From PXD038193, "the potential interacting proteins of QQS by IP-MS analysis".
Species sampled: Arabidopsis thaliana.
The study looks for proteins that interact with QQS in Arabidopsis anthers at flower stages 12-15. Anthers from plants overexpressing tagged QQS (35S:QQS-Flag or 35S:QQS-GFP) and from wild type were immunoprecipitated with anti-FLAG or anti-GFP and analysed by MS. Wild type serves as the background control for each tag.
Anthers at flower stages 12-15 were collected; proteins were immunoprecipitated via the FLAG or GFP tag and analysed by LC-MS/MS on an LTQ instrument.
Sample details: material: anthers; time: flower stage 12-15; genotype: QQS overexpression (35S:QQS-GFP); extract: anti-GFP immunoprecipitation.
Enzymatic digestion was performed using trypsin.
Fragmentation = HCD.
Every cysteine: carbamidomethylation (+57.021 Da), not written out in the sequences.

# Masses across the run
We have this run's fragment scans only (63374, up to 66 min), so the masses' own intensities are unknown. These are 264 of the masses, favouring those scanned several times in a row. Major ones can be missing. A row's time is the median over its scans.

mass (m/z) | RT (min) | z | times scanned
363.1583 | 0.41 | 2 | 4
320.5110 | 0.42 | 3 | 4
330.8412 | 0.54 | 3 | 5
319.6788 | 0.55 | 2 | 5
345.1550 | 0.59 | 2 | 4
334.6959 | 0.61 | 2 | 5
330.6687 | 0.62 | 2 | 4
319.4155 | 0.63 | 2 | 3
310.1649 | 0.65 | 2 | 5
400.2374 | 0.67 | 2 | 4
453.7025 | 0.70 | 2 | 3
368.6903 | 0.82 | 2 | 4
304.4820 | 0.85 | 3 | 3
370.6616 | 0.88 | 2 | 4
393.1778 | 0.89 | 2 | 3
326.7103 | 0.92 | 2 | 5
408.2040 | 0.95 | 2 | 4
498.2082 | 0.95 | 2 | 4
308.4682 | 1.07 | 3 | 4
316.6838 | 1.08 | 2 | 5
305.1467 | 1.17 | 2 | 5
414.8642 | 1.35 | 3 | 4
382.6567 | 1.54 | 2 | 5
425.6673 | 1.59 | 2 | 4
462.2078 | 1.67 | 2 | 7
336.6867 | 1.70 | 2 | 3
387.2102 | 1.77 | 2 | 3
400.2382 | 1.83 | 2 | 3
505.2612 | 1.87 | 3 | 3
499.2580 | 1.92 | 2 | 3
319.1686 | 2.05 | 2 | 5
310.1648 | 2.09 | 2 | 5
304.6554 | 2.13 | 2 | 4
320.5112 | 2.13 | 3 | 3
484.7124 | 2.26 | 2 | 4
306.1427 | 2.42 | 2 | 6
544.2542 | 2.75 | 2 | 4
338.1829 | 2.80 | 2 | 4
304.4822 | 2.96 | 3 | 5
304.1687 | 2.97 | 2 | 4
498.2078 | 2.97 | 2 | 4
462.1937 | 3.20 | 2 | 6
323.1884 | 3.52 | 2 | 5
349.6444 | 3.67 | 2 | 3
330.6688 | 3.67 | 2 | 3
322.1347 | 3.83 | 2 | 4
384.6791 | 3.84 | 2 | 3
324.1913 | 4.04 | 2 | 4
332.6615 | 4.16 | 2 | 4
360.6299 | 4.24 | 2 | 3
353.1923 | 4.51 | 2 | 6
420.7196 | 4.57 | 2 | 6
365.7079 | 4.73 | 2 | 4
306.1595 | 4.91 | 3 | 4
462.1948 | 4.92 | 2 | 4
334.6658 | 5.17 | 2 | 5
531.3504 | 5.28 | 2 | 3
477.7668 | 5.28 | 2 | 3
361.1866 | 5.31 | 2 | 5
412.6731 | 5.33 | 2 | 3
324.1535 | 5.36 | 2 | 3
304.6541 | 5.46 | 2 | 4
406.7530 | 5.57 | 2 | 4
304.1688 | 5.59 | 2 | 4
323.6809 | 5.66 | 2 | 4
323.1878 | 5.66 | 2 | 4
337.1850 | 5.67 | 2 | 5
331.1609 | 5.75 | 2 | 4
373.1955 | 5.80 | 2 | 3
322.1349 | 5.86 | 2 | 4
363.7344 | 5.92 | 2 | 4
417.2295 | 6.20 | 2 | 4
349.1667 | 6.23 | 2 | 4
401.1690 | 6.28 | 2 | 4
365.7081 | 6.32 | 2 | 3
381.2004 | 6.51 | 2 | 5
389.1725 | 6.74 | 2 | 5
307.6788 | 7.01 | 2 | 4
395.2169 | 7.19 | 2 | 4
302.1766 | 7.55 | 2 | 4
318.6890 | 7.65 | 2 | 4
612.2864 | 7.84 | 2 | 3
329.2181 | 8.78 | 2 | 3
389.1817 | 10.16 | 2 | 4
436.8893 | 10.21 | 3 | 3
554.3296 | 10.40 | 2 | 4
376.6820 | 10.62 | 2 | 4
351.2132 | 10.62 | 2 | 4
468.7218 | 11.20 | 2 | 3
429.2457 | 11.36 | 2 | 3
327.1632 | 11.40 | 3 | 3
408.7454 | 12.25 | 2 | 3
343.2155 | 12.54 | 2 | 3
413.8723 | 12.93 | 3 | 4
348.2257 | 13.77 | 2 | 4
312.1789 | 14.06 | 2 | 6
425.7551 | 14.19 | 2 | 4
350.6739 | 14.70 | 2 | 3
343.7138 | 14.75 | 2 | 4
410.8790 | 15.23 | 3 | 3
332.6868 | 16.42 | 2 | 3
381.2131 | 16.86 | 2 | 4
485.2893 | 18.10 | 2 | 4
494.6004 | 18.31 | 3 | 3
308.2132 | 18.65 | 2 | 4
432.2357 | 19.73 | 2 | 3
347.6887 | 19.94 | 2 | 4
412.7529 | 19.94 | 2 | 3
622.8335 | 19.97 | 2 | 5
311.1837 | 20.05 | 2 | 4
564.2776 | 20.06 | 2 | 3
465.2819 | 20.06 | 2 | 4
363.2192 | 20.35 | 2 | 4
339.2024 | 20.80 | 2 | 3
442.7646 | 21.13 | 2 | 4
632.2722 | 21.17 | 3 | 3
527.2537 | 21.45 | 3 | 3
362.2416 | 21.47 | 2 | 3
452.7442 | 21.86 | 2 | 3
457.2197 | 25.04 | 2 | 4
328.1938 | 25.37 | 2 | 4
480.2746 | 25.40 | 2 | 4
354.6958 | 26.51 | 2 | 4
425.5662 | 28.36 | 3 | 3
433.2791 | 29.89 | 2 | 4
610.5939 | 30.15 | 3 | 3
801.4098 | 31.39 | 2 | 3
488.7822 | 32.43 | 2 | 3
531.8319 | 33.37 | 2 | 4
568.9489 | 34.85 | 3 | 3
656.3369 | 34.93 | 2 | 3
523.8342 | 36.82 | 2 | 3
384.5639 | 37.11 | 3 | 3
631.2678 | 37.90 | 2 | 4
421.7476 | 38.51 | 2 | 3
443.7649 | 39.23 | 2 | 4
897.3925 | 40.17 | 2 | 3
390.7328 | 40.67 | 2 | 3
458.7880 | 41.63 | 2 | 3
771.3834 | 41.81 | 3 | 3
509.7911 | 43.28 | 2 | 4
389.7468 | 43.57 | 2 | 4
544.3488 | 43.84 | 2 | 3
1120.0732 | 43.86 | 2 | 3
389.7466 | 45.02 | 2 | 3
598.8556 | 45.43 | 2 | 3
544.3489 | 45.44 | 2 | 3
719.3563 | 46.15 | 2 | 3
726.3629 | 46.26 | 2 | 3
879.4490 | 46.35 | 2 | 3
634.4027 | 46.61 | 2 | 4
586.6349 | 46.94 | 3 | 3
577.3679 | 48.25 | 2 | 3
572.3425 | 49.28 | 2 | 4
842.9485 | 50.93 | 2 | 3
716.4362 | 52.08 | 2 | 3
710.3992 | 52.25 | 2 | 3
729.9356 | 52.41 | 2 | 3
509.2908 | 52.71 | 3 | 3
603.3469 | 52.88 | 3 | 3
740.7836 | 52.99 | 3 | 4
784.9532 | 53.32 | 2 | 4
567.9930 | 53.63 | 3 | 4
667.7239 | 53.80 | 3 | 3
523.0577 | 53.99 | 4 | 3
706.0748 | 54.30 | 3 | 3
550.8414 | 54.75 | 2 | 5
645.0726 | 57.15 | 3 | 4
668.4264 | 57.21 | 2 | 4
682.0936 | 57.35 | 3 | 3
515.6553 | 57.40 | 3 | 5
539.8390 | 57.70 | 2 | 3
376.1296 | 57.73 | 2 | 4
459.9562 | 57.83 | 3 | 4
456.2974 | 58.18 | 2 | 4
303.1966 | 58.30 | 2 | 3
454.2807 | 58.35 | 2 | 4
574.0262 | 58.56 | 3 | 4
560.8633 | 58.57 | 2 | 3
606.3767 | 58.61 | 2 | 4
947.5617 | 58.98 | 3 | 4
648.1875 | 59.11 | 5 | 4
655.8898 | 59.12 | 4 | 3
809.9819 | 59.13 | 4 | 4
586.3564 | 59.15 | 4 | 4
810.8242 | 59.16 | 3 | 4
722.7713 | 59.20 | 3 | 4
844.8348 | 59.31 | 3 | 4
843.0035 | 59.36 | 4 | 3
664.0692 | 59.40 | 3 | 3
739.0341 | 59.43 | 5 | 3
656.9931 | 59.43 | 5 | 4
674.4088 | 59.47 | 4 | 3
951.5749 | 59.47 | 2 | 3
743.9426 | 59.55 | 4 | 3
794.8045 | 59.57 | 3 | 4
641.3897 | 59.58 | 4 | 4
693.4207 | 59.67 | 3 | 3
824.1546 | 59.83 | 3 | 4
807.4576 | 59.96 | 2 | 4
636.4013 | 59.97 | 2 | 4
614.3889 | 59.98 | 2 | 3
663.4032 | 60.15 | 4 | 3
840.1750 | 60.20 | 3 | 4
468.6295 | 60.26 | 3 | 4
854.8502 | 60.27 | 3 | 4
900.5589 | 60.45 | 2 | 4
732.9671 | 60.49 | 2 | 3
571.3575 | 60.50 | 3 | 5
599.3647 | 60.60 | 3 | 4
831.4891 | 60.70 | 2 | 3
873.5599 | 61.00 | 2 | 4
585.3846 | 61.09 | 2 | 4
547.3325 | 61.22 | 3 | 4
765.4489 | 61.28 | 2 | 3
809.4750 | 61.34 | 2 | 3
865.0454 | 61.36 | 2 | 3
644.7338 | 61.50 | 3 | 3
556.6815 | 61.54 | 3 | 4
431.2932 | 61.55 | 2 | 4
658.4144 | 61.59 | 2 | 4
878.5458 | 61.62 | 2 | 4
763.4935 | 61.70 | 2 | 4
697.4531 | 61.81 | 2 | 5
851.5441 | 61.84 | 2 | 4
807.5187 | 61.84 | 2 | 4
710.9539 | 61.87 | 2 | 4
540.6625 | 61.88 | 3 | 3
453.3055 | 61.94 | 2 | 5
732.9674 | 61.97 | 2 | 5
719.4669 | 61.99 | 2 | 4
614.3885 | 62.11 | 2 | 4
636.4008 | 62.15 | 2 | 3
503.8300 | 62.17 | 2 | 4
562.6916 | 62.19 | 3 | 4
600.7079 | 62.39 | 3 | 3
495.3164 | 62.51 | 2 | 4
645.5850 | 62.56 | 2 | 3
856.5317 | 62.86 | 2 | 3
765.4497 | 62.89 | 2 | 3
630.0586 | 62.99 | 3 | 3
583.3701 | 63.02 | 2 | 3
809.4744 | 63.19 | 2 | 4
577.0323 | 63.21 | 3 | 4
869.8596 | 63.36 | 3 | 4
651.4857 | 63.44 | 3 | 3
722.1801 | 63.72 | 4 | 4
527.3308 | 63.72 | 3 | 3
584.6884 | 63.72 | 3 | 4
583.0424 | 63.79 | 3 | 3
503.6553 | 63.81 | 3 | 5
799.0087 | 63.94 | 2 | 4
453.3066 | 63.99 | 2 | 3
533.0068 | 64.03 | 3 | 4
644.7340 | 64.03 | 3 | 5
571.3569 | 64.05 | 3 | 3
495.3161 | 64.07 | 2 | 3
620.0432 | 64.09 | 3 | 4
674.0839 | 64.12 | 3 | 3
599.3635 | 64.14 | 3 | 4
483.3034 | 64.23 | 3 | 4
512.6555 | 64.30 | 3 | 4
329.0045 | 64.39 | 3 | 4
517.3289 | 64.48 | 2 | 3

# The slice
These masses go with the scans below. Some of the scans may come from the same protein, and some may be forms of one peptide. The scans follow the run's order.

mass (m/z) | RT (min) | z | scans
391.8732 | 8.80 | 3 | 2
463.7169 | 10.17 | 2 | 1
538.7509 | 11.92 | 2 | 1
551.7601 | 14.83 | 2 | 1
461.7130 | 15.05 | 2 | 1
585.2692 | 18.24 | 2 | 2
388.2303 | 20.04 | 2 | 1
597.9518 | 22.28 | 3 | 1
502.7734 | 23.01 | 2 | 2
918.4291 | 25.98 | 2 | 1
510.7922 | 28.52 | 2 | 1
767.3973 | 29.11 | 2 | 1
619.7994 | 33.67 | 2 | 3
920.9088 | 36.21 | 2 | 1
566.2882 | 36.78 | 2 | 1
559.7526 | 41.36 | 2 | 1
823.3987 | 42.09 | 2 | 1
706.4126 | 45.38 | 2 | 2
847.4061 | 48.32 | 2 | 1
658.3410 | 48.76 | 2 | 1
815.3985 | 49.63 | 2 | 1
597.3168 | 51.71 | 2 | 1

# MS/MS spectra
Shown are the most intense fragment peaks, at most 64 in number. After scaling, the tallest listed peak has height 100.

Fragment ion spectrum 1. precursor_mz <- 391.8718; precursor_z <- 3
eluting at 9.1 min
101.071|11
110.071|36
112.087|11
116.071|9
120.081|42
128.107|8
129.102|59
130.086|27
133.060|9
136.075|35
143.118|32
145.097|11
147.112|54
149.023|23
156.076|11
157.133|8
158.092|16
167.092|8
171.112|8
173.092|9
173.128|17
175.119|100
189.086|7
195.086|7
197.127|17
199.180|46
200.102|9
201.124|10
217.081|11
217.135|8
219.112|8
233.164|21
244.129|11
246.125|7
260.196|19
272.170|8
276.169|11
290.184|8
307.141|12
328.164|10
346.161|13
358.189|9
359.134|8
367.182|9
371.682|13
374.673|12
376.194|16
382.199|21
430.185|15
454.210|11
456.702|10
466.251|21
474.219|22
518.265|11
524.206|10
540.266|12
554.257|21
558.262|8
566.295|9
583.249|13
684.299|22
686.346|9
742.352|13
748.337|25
Explained peaks: 175.119 -> y1; 554.257 -> y4; 346.161 -> y5^2; 748.337 -> y6; 374.673 -> y6^2; 474.219 -> y8^2; 158.092 -> y1-17; 430.185 -> y7-17^2; 199.180 -> a2; 101.071 -> immonium Q; 110.071 -> immonium H; 112.087 -> immonium R-17; 136.075 -> immonium Y
Call: IIAQGHYSER
Confidence in the match: 99%

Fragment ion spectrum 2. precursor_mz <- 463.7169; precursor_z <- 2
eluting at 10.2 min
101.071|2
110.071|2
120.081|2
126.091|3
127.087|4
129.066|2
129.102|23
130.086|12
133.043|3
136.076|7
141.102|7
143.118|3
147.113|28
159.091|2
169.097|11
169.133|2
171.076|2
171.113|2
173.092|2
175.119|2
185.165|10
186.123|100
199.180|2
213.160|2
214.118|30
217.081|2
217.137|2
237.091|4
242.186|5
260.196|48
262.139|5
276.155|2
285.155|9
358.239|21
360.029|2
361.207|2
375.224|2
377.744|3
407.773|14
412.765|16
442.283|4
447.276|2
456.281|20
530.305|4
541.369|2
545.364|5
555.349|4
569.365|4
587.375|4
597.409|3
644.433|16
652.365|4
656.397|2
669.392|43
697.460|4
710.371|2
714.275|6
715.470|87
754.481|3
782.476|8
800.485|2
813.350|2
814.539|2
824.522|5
Explained peaks: 147.113 -> y1; 276.155 -> y2; 714.275 -> y5; 813.350 -> y6; 213.160 -> b2; 129.102 -> y1-18; 130.086 -> y1-17; 185.165 -> a2; 133.043 -> immonium C(cam); 136.076 -> immonium Y
Call: LVYCDEK
Confidence in the match: 90%

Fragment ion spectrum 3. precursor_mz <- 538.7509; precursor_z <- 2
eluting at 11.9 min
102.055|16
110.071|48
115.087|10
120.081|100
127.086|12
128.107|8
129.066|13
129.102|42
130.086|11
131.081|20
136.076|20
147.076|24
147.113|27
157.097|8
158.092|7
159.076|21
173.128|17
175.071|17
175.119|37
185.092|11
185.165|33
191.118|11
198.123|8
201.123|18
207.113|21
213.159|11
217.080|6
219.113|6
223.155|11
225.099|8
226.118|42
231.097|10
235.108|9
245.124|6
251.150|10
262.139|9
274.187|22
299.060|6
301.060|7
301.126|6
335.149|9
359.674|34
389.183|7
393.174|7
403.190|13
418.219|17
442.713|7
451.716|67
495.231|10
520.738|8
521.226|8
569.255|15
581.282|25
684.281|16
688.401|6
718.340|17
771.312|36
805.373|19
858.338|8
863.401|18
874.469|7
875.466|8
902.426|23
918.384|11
Explained peaks: 175.119 -> y1; 418.219 -> y3; 581.282 -> y4; 718.340 -> y5; 359.674 -> y5^2; 805.373 -> y6; 403.190 -> y6^2; 902.426 -> y7; 451.716 -> y7^2; 495.231 -> y8^2; 175.071 -> b2; 158.092 -> y1-17; 442.713 -> y7-18^2; 147.076 -> a2; 110.071 -> immonium H; 136.076 -> immonium Y
Call: SSPSHYGWR
Confidence in the match: 99%

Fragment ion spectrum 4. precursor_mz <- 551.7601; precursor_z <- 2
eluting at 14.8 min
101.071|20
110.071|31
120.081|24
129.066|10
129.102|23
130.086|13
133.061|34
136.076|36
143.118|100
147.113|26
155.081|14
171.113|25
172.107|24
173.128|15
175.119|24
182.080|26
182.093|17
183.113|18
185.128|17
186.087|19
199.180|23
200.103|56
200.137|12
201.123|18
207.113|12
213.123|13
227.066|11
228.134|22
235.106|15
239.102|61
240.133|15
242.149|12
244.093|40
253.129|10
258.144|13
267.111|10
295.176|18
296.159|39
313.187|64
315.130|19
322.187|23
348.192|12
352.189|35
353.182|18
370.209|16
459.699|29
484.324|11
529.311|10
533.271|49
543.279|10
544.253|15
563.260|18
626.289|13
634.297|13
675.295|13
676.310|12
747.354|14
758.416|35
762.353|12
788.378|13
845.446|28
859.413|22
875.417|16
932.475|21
Explained peaks: 147.113 -> y1; 544.253 -> y4; 675.295 -> y5; 788.378 -> y6; 859.413 -> y7; 244.093 -> b2; 315.130 -> b3; 129.102 -> y1-18; 130.086 -> y1-17; 227.066 -> b2-17; 101.071 -> immonium Q; 110.071 -> immonium H
Call: DQALMHEMK
Confidence in the match: 90%

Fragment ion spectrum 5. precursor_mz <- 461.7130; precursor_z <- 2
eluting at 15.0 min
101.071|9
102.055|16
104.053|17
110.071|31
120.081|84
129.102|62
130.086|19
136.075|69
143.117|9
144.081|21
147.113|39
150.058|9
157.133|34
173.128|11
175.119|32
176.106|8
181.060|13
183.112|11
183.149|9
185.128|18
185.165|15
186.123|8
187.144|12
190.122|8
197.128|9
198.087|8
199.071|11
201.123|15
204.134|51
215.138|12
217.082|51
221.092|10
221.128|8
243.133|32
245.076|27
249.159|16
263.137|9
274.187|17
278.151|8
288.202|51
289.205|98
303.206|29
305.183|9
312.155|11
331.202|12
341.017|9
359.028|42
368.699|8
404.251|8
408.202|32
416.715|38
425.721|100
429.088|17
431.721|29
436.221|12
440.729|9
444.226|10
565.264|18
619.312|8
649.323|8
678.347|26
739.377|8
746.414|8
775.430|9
Explained peaks: 147.113 -> y1; 278.151 -> y2; 436.221 -> y4; 565.264 -> y5; 678.347 -> y6; 245.076 -> b2; 129.102 -> y1-18; 130.086 -> y1-17; 217.082 -> a2; 102.055 -> immonium E; 104.053 -> immonium M
Call: DELESAMK
Confidence in the match: 90%

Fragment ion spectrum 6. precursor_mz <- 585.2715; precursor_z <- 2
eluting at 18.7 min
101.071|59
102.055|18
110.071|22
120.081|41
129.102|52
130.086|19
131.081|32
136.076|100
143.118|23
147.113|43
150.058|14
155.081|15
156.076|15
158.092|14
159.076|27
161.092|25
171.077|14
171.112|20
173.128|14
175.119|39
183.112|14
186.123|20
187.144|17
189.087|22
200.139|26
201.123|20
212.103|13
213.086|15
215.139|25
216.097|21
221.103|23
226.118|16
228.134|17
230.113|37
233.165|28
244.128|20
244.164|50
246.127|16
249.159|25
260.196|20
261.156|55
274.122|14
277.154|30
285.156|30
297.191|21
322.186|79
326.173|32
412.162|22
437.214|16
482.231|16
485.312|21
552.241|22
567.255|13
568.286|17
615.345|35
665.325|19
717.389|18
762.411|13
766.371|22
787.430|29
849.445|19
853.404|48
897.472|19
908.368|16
Explained peaks: 175.119 -> y1; 322.186 -> y2; 437.214 -> y3; 552.241 -> y4; 665.325 -> y5; 766.371 -> y6; 853.404 -> y7; 189.087 -> b2; 158.092 -> y1-17; 482.231 -> y8-18^2; 171.077 -> b2-18; 161.092 -> a2; 101.071 -> immonium Q; 120.081 -> immonium F
Call: TSQSTIDDFR
Confidence in the match: 90%

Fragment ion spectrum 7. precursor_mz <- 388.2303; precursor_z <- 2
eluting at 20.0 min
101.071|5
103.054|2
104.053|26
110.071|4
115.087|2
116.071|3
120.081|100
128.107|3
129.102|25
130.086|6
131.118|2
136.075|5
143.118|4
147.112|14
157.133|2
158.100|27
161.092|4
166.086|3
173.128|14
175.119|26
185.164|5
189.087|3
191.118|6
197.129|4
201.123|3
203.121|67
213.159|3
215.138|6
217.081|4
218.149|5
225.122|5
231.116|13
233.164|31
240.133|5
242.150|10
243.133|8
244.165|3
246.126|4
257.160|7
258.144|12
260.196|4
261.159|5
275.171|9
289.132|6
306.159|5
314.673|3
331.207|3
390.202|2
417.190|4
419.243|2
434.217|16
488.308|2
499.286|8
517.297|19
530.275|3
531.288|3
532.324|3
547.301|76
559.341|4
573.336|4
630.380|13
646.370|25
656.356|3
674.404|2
Explained peaks: 147.112 -> y1; 260.196 -> y2; 488.308 -> y4; 674.404 -> y6; 189.087 -> b2; 129.102 -> y1-18; 130.086 -> y1-17; 161.092 -> a2
Call: TSVDLLK
Confidence in the match: 90%

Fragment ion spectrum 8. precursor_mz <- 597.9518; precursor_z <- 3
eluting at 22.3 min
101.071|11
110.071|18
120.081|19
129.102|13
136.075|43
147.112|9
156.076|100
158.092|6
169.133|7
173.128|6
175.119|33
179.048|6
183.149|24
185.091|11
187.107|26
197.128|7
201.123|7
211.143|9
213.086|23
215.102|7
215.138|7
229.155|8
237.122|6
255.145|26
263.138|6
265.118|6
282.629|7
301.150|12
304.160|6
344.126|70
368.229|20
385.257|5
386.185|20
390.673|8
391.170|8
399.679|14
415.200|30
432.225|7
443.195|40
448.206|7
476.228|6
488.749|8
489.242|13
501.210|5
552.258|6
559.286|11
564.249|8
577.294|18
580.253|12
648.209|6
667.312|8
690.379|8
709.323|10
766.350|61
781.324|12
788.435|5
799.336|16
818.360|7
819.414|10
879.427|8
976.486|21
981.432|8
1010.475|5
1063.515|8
Explained peaks: 175.119 -> y1; 304.160 -> y2; 489.242 -> y4; 709.323 -> y6; 766.350 -> y7; 879.427 -> y8; 976.486 -> y9; 488.749 -> y9^2; 1063.515 -> y10; 158.092 -> y1-17; 213.086 -> b2-17; 564.249 -> b6-18; 282.629 -> b6-18^2; 799.336 -> b8-17; 399.679 -> b8-18^2; 448.206 -> b9-18^2; 101.071 -> a1; 110.071 -> immonium H; 120.081 -> immonium F; 136.075 -> immonium Y
Call: QTGTGHFSPIGGYNAER
Confidence in the match: 99%

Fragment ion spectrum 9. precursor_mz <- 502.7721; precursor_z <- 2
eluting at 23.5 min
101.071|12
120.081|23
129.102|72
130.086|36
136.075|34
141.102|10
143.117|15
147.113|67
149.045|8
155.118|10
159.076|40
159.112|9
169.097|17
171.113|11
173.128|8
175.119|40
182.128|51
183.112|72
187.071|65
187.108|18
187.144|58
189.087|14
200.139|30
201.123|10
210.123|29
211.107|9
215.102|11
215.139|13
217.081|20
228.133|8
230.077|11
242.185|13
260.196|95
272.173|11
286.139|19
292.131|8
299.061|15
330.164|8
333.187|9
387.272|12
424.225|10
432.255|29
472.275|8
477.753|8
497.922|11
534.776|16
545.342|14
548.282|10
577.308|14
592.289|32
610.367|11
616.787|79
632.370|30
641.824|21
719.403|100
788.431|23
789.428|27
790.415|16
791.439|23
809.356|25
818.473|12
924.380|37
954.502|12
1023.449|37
Explained peaks: 175.119 -> y1; 333.187 -> y3; 432.255 -> y4; 545.342 -> y5; 632.370 -> y6; 719.403 -> y7; 818.473 -> y8; 187.071 -> b2; 286.139 -> b3; 159.076 -> a2
Call: DAVSSIVASR
Confidence in the match: 99%

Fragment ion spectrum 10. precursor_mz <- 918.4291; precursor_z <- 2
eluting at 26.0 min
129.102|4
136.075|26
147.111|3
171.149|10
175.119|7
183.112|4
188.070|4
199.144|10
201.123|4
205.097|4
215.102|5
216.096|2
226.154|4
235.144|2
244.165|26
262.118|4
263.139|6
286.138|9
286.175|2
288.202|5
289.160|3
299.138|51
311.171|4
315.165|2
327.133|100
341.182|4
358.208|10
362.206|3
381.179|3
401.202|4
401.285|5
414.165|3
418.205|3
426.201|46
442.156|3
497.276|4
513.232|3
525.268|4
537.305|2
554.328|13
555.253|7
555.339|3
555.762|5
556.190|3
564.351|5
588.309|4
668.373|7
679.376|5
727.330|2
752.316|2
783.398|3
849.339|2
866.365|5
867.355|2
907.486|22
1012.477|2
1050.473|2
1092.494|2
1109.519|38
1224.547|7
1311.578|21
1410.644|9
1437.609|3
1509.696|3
Explained peaks: 147.111 -> y1; 244.165 -> y2; 358.208 -> y3; 554.328 -> y5; 668.373 -> y6; 783.398 -> y7; 1109.519 -> y10; 1224.547 -> y11; 1311.578 -> y12; 1410.644 -> y13; 327.133 -> b2; 426.201 -> b3; 525.268 -> b4; 727.330 -> b6; 129.102 -> y1-18; 226.154 -> y2-18; 341.182 -> y3-17; 537.305 -> y5-17; 1092.494 -> y10-17; 299.138 -> a2; 497.276 -> a4; 171.149 -> internal-VV-28; 199.144 -> internal-VV; 235.144 -> internal-YV-28; 263.139 -> internal-YV; 286.175 -> internal-VVS; 311.171 -> internal-NPV; 362.206 -> internal-YVV; 401.202 -> internal-VVSD; 442.156 -> internal-DPND; 136.075 -> immonium Y
Call: YYVVSDPNDDNPVNPK
Confidence in the match: 99%

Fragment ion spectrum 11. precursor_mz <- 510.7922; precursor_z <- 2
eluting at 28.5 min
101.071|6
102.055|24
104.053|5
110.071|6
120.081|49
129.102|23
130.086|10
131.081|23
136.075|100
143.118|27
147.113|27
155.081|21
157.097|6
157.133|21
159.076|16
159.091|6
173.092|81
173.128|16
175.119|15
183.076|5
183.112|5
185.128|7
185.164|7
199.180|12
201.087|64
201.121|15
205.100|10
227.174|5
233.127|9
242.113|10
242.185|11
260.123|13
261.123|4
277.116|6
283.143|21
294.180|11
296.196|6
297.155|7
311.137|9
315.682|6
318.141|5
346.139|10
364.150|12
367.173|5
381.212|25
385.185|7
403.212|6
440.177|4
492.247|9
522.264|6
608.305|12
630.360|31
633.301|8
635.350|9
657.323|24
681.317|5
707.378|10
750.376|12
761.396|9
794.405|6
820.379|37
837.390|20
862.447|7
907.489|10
Explained peaks: 147.113 -> y1; 608.305 -> y5; 707.378 -> y6; 907.489 -> y8; 201.121 -> b2; 129.102 -> y1-18; 130.086 -> y1-17; 183.112 -> b2-18; 296.196 -> b3-18; 173.128 -> a2; 101.071 -> immonium Q; 104.053 -> immonium M
Call: LSLVTQMTK
Confidence in the match: 90%
Probably mixed in: AEYFESFK (2+), giving 201.087 -> b2; 294.180 -> y2; 364.150 -> b3; 381.212 -> y3; 657.323 -> y5; 820.379 -> y6

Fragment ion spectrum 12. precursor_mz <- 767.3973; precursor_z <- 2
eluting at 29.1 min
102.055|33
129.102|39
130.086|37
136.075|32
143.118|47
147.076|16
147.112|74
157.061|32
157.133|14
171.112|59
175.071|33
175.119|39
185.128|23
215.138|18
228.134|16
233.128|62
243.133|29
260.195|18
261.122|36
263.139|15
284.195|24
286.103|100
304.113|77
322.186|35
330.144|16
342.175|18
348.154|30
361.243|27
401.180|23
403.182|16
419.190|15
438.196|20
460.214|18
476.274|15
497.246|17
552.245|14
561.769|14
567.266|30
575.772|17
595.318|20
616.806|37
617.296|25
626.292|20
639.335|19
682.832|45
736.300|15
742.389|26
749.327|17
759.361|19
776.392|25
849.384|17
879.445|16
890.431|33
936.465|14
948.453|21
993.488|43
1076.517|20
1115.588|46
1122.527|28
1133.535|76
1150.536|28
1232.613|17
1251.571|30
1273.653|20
Explained peaks: 147.112 -> y1; 260.195 -> y2; 361.243 -> y3; 1115.588 -> y11; 1273.653 -> y13; 261.122 -> b2; 348.154 -> b3; 419.190 -> b4; 129.102 -> y1-18; 130.086 -> y1-17; 330.144 -> b3-18; 401.180 -> b4-18; 233.128 -> a2; 102.055 -> immonium E; 136.075 -> immonium Y
Call: PYSAPAEEGAISTLK
Confidence in the match: 85%

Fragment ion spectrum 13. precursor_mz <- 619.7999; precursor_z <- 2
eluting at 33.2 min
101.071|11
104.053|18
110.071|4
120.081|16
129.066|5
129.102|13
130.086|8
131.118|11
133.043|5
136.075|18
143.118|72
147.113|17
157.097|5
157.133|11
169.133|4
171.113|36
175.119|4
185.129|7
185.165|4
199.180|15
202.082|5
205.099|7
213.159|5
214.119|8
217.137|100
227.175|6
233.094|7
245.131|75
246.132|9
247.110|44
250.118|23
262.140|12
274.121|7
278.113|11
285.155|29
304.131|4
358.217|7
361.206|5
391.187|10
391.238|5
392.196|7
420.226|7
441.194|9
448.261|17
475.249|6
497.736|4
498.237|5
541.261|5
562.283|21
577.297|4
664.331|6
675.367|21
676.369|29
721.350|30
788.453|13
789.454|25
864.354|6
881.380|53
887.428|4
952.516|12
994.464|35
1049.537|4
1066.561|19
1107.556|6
Explained peaks: 147.113 -> y1; 391.238 -> y3; 577.297 -> y5; 664.331 -> y6; 721.350 -> y7; 881.380 -> y8; 441.194 -> y8^2; 994.464 -> y9; 497.736 -> y9^2; 1107.556 -> y10; 245.131 -> b2; 358.217 -> b3; 129.102 -> y1-18; 130.086 -> y1-17; 864.354 -> y8-17; 217.137 -> a2; 199.180 -> internal-LI-28; 227.175 -> internal-LI; 274.121 -> internal-IC; 104.053 -> immonium M; 120.081 -> immonium F; 133.043 -> immonium C(cam)
Call: MLICGSEGPFK
Confidence in the match: 99%
Probably mixed in: AVNYLLSNVDK (2+), giving 171.113 -> b2; 262.140 -> y2; 285.155 -> b3; 361.206 -> y3; 475.249 -> y4; 562.283 -> y5; 675.367 -> y6; 788.453 -> y7

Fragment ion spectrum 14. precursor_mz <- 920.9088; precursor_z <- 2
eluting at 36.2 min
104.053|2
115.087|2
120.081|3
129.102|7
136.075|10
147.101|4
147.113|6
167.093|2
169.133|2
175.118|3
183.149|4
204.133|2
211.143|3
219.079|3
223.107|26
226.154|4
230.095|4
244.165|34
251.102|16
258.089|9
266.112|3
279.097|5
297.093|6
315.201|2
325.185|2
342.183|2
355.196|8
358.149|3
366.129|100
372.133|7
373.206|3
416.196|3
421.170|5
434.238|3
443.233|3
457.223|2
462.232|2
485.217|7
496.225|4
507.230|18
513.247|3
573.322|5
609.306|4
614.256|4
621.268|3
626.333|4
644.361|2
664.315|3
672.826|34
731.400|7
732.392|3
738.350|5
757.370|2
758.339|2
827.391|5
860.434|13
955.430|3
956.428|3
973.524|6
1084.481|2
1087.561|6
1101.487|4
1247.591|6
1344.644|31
Explained peaks: 147.113 -> y1; 244.165 -> y2; 373.206 -> y3; 573.322 -> y5; 644.361 -> y6; 860.434 -> y8; 973.524 -> y9; 1087.561 -> y10; 1247.591 -> y11; 1344.644 -> y12; 672.826 -> y12^2; 738.350 -> y13^2; 251.102 -> b2; 366.129 -> b3; 129.102 -> y1-18; 226.154 -> y2-18; 355.196 -> y3-18; 664.315 -> y12-17^2; 223.107 -> a2; 230.095 -> internal-PC-28; 258.089 -> internal-PC; 279.097 -> internal-YD; 372.133 -> internal-PCN; 485.217 -> internal-PCNI; 614.256 -> internal-PCNIE; 104.053 -> immonium M; 136.075 -> immonium Y
Call: SYDMPCNIESASLEPK
Confidence in the match: 99%

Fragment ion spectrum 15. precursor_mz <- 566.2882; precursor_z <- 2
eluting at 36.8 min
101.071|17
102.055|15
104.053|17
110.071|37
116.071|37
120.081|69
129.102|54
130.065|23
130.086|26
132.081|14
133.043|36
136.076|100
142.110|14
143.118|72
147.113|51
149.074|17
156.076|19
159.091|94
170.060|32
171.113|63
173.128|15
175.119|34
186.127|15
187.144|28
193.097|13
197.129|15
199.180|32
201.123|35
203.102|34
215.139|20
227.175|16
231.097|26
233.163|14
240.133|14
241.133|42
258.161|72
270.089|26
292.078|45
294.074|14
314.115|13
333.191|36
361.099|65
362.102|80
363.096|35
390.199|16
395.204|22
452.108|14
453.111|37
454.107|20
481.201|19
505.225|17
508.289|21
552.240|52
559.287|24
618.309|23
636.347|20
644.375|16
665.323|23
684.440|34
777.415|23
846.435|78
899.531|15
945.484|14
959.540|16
Explained peaks: 147.113 -> y1; 390.199 -> y3; 505.225 -> y4; 618.309 -> y5; 945.484 -> y8; 129.102 -> y1-18; 130.086 -> y1-17; 258.161 -> a2; 102.055 -> immonium E; 159.091 -> immonium W
Call: WVDILDNEK
Confidence in the match: 99%

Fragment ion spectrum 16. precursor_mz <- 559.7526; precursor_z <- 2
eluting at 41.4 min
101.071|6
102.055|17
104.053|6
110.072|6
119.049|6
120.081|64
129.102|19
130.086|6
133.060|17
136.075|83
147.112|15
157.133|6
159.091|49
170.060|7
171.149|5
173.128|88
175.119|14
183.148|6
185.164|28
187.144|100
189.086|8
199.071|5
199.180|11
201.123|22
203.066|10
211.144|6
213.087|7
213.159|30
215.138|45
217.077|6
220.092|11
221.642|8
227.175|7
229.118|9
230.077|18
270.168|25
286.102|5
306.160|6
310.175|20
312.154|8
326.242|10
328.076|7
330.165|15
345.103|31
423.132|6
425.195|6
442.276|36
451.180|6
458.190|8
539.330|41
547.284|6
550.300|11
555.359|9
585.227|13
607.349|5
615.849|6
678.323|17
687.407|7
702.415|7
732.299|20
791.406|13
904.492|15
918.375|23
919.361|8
Explained peaks: 147.112 -> y1; 310.175 -> y2; 585.227 -> y4; 732.299 -> y5; 918.375 -> y6; 201.123 -> b2; 129.102 -> y1-18; 130.086 -> y1-17; 451.180 -> y6-17^2; 173.128 -> a2; 423.132 -> internal-FCD; 120.081 -> immonium F; 136.075 -> immonium Y; 159.091 -> immonium W
Call: SLWFCDYK
Confidence in the match: 90%

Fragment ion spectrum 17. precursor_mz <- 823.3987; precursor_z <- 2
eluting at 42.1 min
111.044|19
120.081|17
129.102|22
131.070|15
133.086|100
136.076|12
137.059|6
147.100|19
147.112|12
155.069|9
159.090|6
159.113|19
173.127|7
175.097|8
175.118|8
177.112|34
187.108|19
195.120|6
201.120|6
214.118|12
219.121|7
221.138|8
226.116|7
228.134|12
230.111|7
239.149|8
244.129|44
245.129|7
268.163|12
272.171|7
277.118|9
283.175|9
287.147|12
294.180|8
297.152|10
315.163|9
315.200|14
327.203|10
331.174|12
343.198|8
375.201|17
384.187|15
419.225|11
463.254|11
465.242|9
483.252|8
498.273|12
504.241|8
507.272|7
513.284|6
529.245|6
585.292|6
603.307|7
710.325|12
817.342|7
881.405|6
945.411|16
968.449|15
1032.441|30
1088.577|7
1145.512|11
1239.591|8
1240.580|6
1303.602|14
Explained peaks: 147.112 -> y1; 294.180 -> y2; 498.273 -> y4; 817.342 -> y7; 945.411 -> y9; 1032.441 -> y10; 1145.512 -> y11; 1303.602 -> y13; 187.108 -> b2; 244.129 -> b3; 343.198 -> b4; 129.102 -> y1-18; 968.449 -> y10-64; 1239.591 -> y13-64; 226.116 -> b3-18; 483.252 -> b6-18; 159.113 -> a2; 315.200 -> a4; 315.163 -> internal-GVSA; 120.081 -> immonium F
Call: SVGVSAISGAGM[Oxidation]DGFFK
Confidence in the match: 99%

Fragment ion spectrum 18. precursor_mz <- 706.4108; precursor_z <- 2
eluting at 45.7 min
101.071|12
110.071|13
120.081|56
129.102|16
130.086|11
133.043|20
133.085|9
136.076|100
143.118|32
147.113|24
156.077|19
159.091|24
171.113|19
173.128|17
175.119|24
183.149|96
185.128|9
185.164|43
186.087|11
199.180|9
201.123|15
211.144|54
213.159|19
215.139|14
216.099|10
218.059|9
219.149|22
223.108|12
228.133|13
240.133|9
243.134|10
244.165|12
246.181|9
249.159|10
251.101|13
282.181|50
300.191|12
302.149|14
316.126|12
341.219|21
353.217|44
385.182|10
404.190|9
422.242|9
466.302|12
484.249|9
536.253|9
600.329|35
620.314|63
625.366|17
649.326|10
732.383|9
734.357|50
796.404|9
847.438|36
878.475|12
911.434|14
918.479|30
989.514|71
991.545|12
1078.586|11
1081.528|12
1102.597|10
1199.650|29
Explained peaks: 175.119 -> y1; 620.314 -> y5; 734.357 -> y6; 847.438 -> y7; 918.479 -> y8; 989.514 -> y9; 1102.597 -> y10; 1199.650 -> y11; 600.329 -> y11^2; 213.159 -> b2; 185.164 -> a2; 282.181 -> internal-PIA; 353.217 -> internal-PIAA; 466.302 -> internal-PIAAL; 101.071 -> immonium Q; 136.076 -> immonium Y
Call: VIPIAALNPYQGR
Confidence in the match: 90%

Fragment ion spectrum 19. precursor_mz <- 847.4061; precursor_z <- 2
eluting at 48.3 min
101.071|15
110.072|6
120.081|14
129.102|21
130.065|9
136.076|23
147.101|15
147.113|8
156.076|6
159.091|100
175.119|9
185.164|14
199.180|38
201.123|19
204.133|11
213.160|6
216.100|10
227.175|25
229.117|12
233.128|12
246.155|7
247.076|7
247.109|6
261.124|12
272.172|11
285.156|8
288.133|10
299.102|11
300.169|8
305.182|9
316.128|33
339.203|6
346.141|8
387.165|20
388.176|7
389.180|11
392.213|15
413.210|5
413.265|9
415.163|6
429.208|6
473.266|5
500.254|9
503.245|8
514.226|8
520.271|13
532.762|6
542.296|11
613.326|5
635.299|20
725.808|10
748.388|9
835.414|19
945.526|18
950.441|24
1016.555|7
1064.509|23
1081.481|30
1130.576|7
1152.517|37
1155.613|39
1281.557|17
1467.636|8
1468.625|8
Explained peaks: 147.113 -> y1; 204.133 -> y2; 305.182 -> y3; 392.213 -> y4; 520.271 -> y5; 635.299 -> y6; 748.388 -> y7; 835.414 -> y8; 950.441 -> y9; 1081.481 -> y10; 1152.517 -> y11; 1281.557 -> y12; 1467.636 -> y13; 227.175 -> b2; 542.296 -> b4; 129.102 -> y1-18; 503.245 -> y5-17; 725.808 -> y13-17^2; 199.180 -> a2; 201.123 -> internal-SI; 229.117 -> internal-ID; 247.076 -> internal-MD; 288.133 -> internal-WE-28; 300.169 -> internal-LW; 316.128 -> internal-WE; 387.165 -> internal-WEA; 101.071 -> immonium Q; 159.091 -> immonium W
Call: LLWEAMDSIDQSTGK
Confidence in the match: 99%

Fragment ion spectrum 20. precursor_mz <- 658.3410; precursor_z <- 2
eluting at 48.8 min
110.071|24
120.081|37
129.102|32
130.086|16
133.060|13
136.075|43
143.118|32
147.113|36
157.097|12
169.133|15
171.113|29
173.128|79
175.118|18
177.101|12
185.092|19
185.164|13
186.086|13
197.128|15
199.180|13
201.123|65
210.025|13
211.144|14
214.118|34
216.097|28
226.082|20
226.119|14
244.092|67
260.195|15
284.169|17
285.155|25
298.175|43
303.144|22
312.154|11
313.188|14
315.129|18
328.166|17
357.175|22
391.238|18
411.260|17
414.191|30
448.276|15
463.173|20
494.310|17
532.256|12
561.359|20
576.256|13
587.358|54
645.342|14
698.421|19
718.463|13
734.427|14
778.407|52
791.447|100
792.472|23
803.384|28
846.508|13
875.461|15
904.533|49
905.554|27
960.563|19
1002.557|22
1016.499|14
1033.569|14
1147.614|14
Explained peaks: 303.144 -> y2; 463.173 -> y3; 576.256 -> y4; 803.384 -> y6; 1016.499 -> y8; 201.123 -> b2; 173.128 -> a2; 110.071 -> immonium H; 120.081 -> immonium F
Call: SIVNVVQICHF
Confidence in the match: 75%

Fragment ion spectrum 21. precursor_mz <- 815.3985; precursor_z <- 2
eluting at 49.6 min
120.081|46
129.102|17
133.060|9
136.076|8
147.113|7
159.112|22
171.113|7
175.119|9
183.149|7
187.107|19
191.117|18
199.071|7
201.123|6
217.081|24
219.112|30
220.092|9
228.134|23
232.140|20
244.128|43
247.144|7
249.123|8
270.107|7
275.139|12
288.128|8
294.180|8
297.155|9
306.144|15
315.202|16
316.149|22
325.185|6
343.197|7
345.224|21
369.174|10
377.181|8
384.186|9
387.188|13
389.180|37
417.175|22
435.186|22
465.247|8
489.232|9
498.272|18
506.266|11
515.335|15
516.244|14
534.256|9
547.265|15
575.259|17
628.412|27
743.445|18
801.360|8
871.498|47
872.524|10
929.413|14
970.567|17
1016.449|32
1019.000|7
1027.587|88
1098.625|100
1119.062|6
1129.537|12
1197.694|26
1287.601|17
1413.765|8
Compared with scan 17, the neutral mass is about 16.00 Da lighter. The peaks in common include scan 17's b2, b3, b4, y1, y2 and y4. Moved by the same mass: scan 17's y7 to 801.360, y9 to 929.413, y10 to 1016.449, y11 to 1129.537, y13 to 1287.601.
Explained peaks: 147.113 -> y1; 294.180 -> y2; 498.272 -> y4; 801.360 -> y7; 929.413 -> y9; 1016.449 -> y10; 1129.537 -> y11; 1287.601 -> y13; 187.107 -> b2; 244.128 -> b3; 343.197 -> b4; 129.102 -> y1-18; 325.185 -> b4-18; 159.112 -> a2; 315.202 -> a4; 120.081 -> immonium F
Call: SVGVSAISGAGMDGFFK
Confidence in the match: 99%

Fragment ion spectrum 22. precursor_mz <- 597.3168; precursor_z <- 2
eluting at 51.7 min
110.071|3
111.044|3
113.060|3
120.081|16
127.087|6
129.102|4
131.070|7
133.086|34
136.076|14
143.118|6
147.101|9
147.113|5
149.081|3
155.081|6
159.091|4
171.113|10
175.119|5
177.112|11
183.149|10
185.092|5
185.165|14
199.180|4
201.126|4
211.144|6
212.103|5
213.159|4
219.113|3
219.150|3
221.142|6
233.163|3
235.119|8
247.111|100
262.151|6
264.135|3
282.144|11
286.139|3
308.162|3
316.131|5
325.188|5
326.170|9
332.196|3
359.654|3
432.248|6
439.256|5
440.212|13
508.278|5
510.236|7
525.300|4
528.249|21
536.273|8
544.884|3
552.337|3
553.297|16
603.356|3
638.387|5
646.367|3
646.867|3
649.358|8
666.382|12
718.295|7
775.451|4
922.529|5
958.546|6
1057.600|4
Explained peaks: 247.111 -> y2; 528.249 -> y5; 212.103 -> b2; 325.188 -> b3; 440.212 -> b4; 553.297 -> b5; 666.382 -> b6; 316.131 -> y3-18; 510.236 -> y5-18; 308.162 -> b3-17; 536.273 -> b5-17; 649.358 -> b6-17; 525.300 -> a5; 638.387 -> a6; 264.135 -> internal-PPS-18; 282.144 -> internal-PPS; 326.170 -> internal-PLD; 439.256 -> internal-PLDL; 552.337 -> internal-PLDLL
Call: NPLDLLPPSPM
Confidence in the match: 99%

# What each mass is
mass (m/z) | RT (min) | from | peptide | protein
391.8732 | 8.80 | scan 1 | IIAQGHYSER | CPK21 (or a close relative)
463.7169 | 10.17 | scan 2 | LVYCDEK | GBPL3
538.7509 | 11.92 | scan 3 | SSPSHYGWR | At5g48900 (or a close relative)
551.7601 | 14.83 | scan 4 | DQALMHEMK | PCS1
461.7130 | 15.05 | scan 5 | DELESAMK | CPK21 (or a close relative)
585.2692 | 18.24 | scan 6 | TSQSTIDDFR | PCS1
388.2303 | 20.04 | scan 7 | TSVDLLK | PLDALPHA2
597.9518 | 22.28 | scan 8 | QTGTGHFSPIGGYNAER | PCS1 (or a close relative)
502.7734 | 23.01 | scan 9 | DAVSSIVASR | UGT71C4
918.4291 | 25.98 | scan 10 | YYVVSDPNDDNPVNPK | At5g48900
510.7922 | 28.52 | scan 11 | LSLVTQMTK | GBPL3
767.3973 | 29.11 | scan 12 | PYSAPAEEGAISTLK | At1g09640
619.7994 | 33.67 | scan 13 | MLICGSEGPFK | At1g09640 (or a close relative)
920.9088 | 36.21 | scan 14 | SYDMPCNIESASLEPK | Serine-threonine kinase receptor-associated protein (A0A384KUR2)
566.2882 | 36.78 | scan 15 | WVDILDNEK | PLDALPHA2
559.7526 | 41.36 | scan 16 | SLWFCDYK | At1g09640 (or a close relative)
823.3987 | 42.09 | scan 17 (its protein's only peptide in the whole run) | SVGVSAISGAGM[Oxidation]DGFFK | QQT2 (rests on one peptide)
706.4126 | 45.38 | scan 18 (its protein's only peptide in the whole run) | VIPIAALNPYQGR | RPA1A (rests on one peptide)
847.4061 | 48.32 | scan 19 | LLWEAMDSIDQSTGK | PCS1
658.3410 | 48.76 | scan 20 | SIVNVVQICHF (uncertain) | CPK21, if the peptide is right
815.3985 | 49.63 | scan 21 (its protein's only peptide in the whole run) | SVGVSAISGAGMDGFFK | QQT2 (rests on one peptide)
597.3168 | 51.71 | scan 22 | NPLDLLPPSPM | At1g09640 (or a close relative)

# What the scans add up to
- Scans 1 and 5: 2 peptides of Calcium-dependent protein kinase 21 (CPK21, Q9ZSA2). These scans cover residues 170-179 and 475-482 of its 531 residues. Each could also come from a close relative. Scan 20 may belong here too.
- Scans 2 and 11: 2 peptides of Guanylate-binding family protein (GBPL3, F4KG14). These scans cover residues 44-50 and 177-185 of its 1082 residues.
- Scans 3 and 10: 2 peptides of Probable pectate lyase 20 (At5g48900, Q93WF1). These scans cover residues 107-122 and 203-211 of its 417 residues. 1 of the peptides could also come from a close relative.
- Scans 4, 6, 8 and 19: 4 peptides of Glutathione gamma-glutamylcysteinyltransferase 1 (PCS1, Q9S7Z3). These scans cover residues 123-132, 157-173, 195-209 and 434-442 of its 485 residues. 1 of the peptides could also come from a close relative.
- Scans 7 and 15: 2 peptides of Phospholipase D alpha 2 (PLDALPHA2, Q9SSQ9). These scans cover residues 125-133 and 277-283 of its 810 residues.
- Scans 12, 13, 16 and 22: 4 peptides of Probable elongation factor 1-gamma 1 (At1g09640, O04487). These scans cover residues 121-135, 256-266, 300-307 and 340-350 of its 414 residues. 3 of the peptides could also come from a close relative.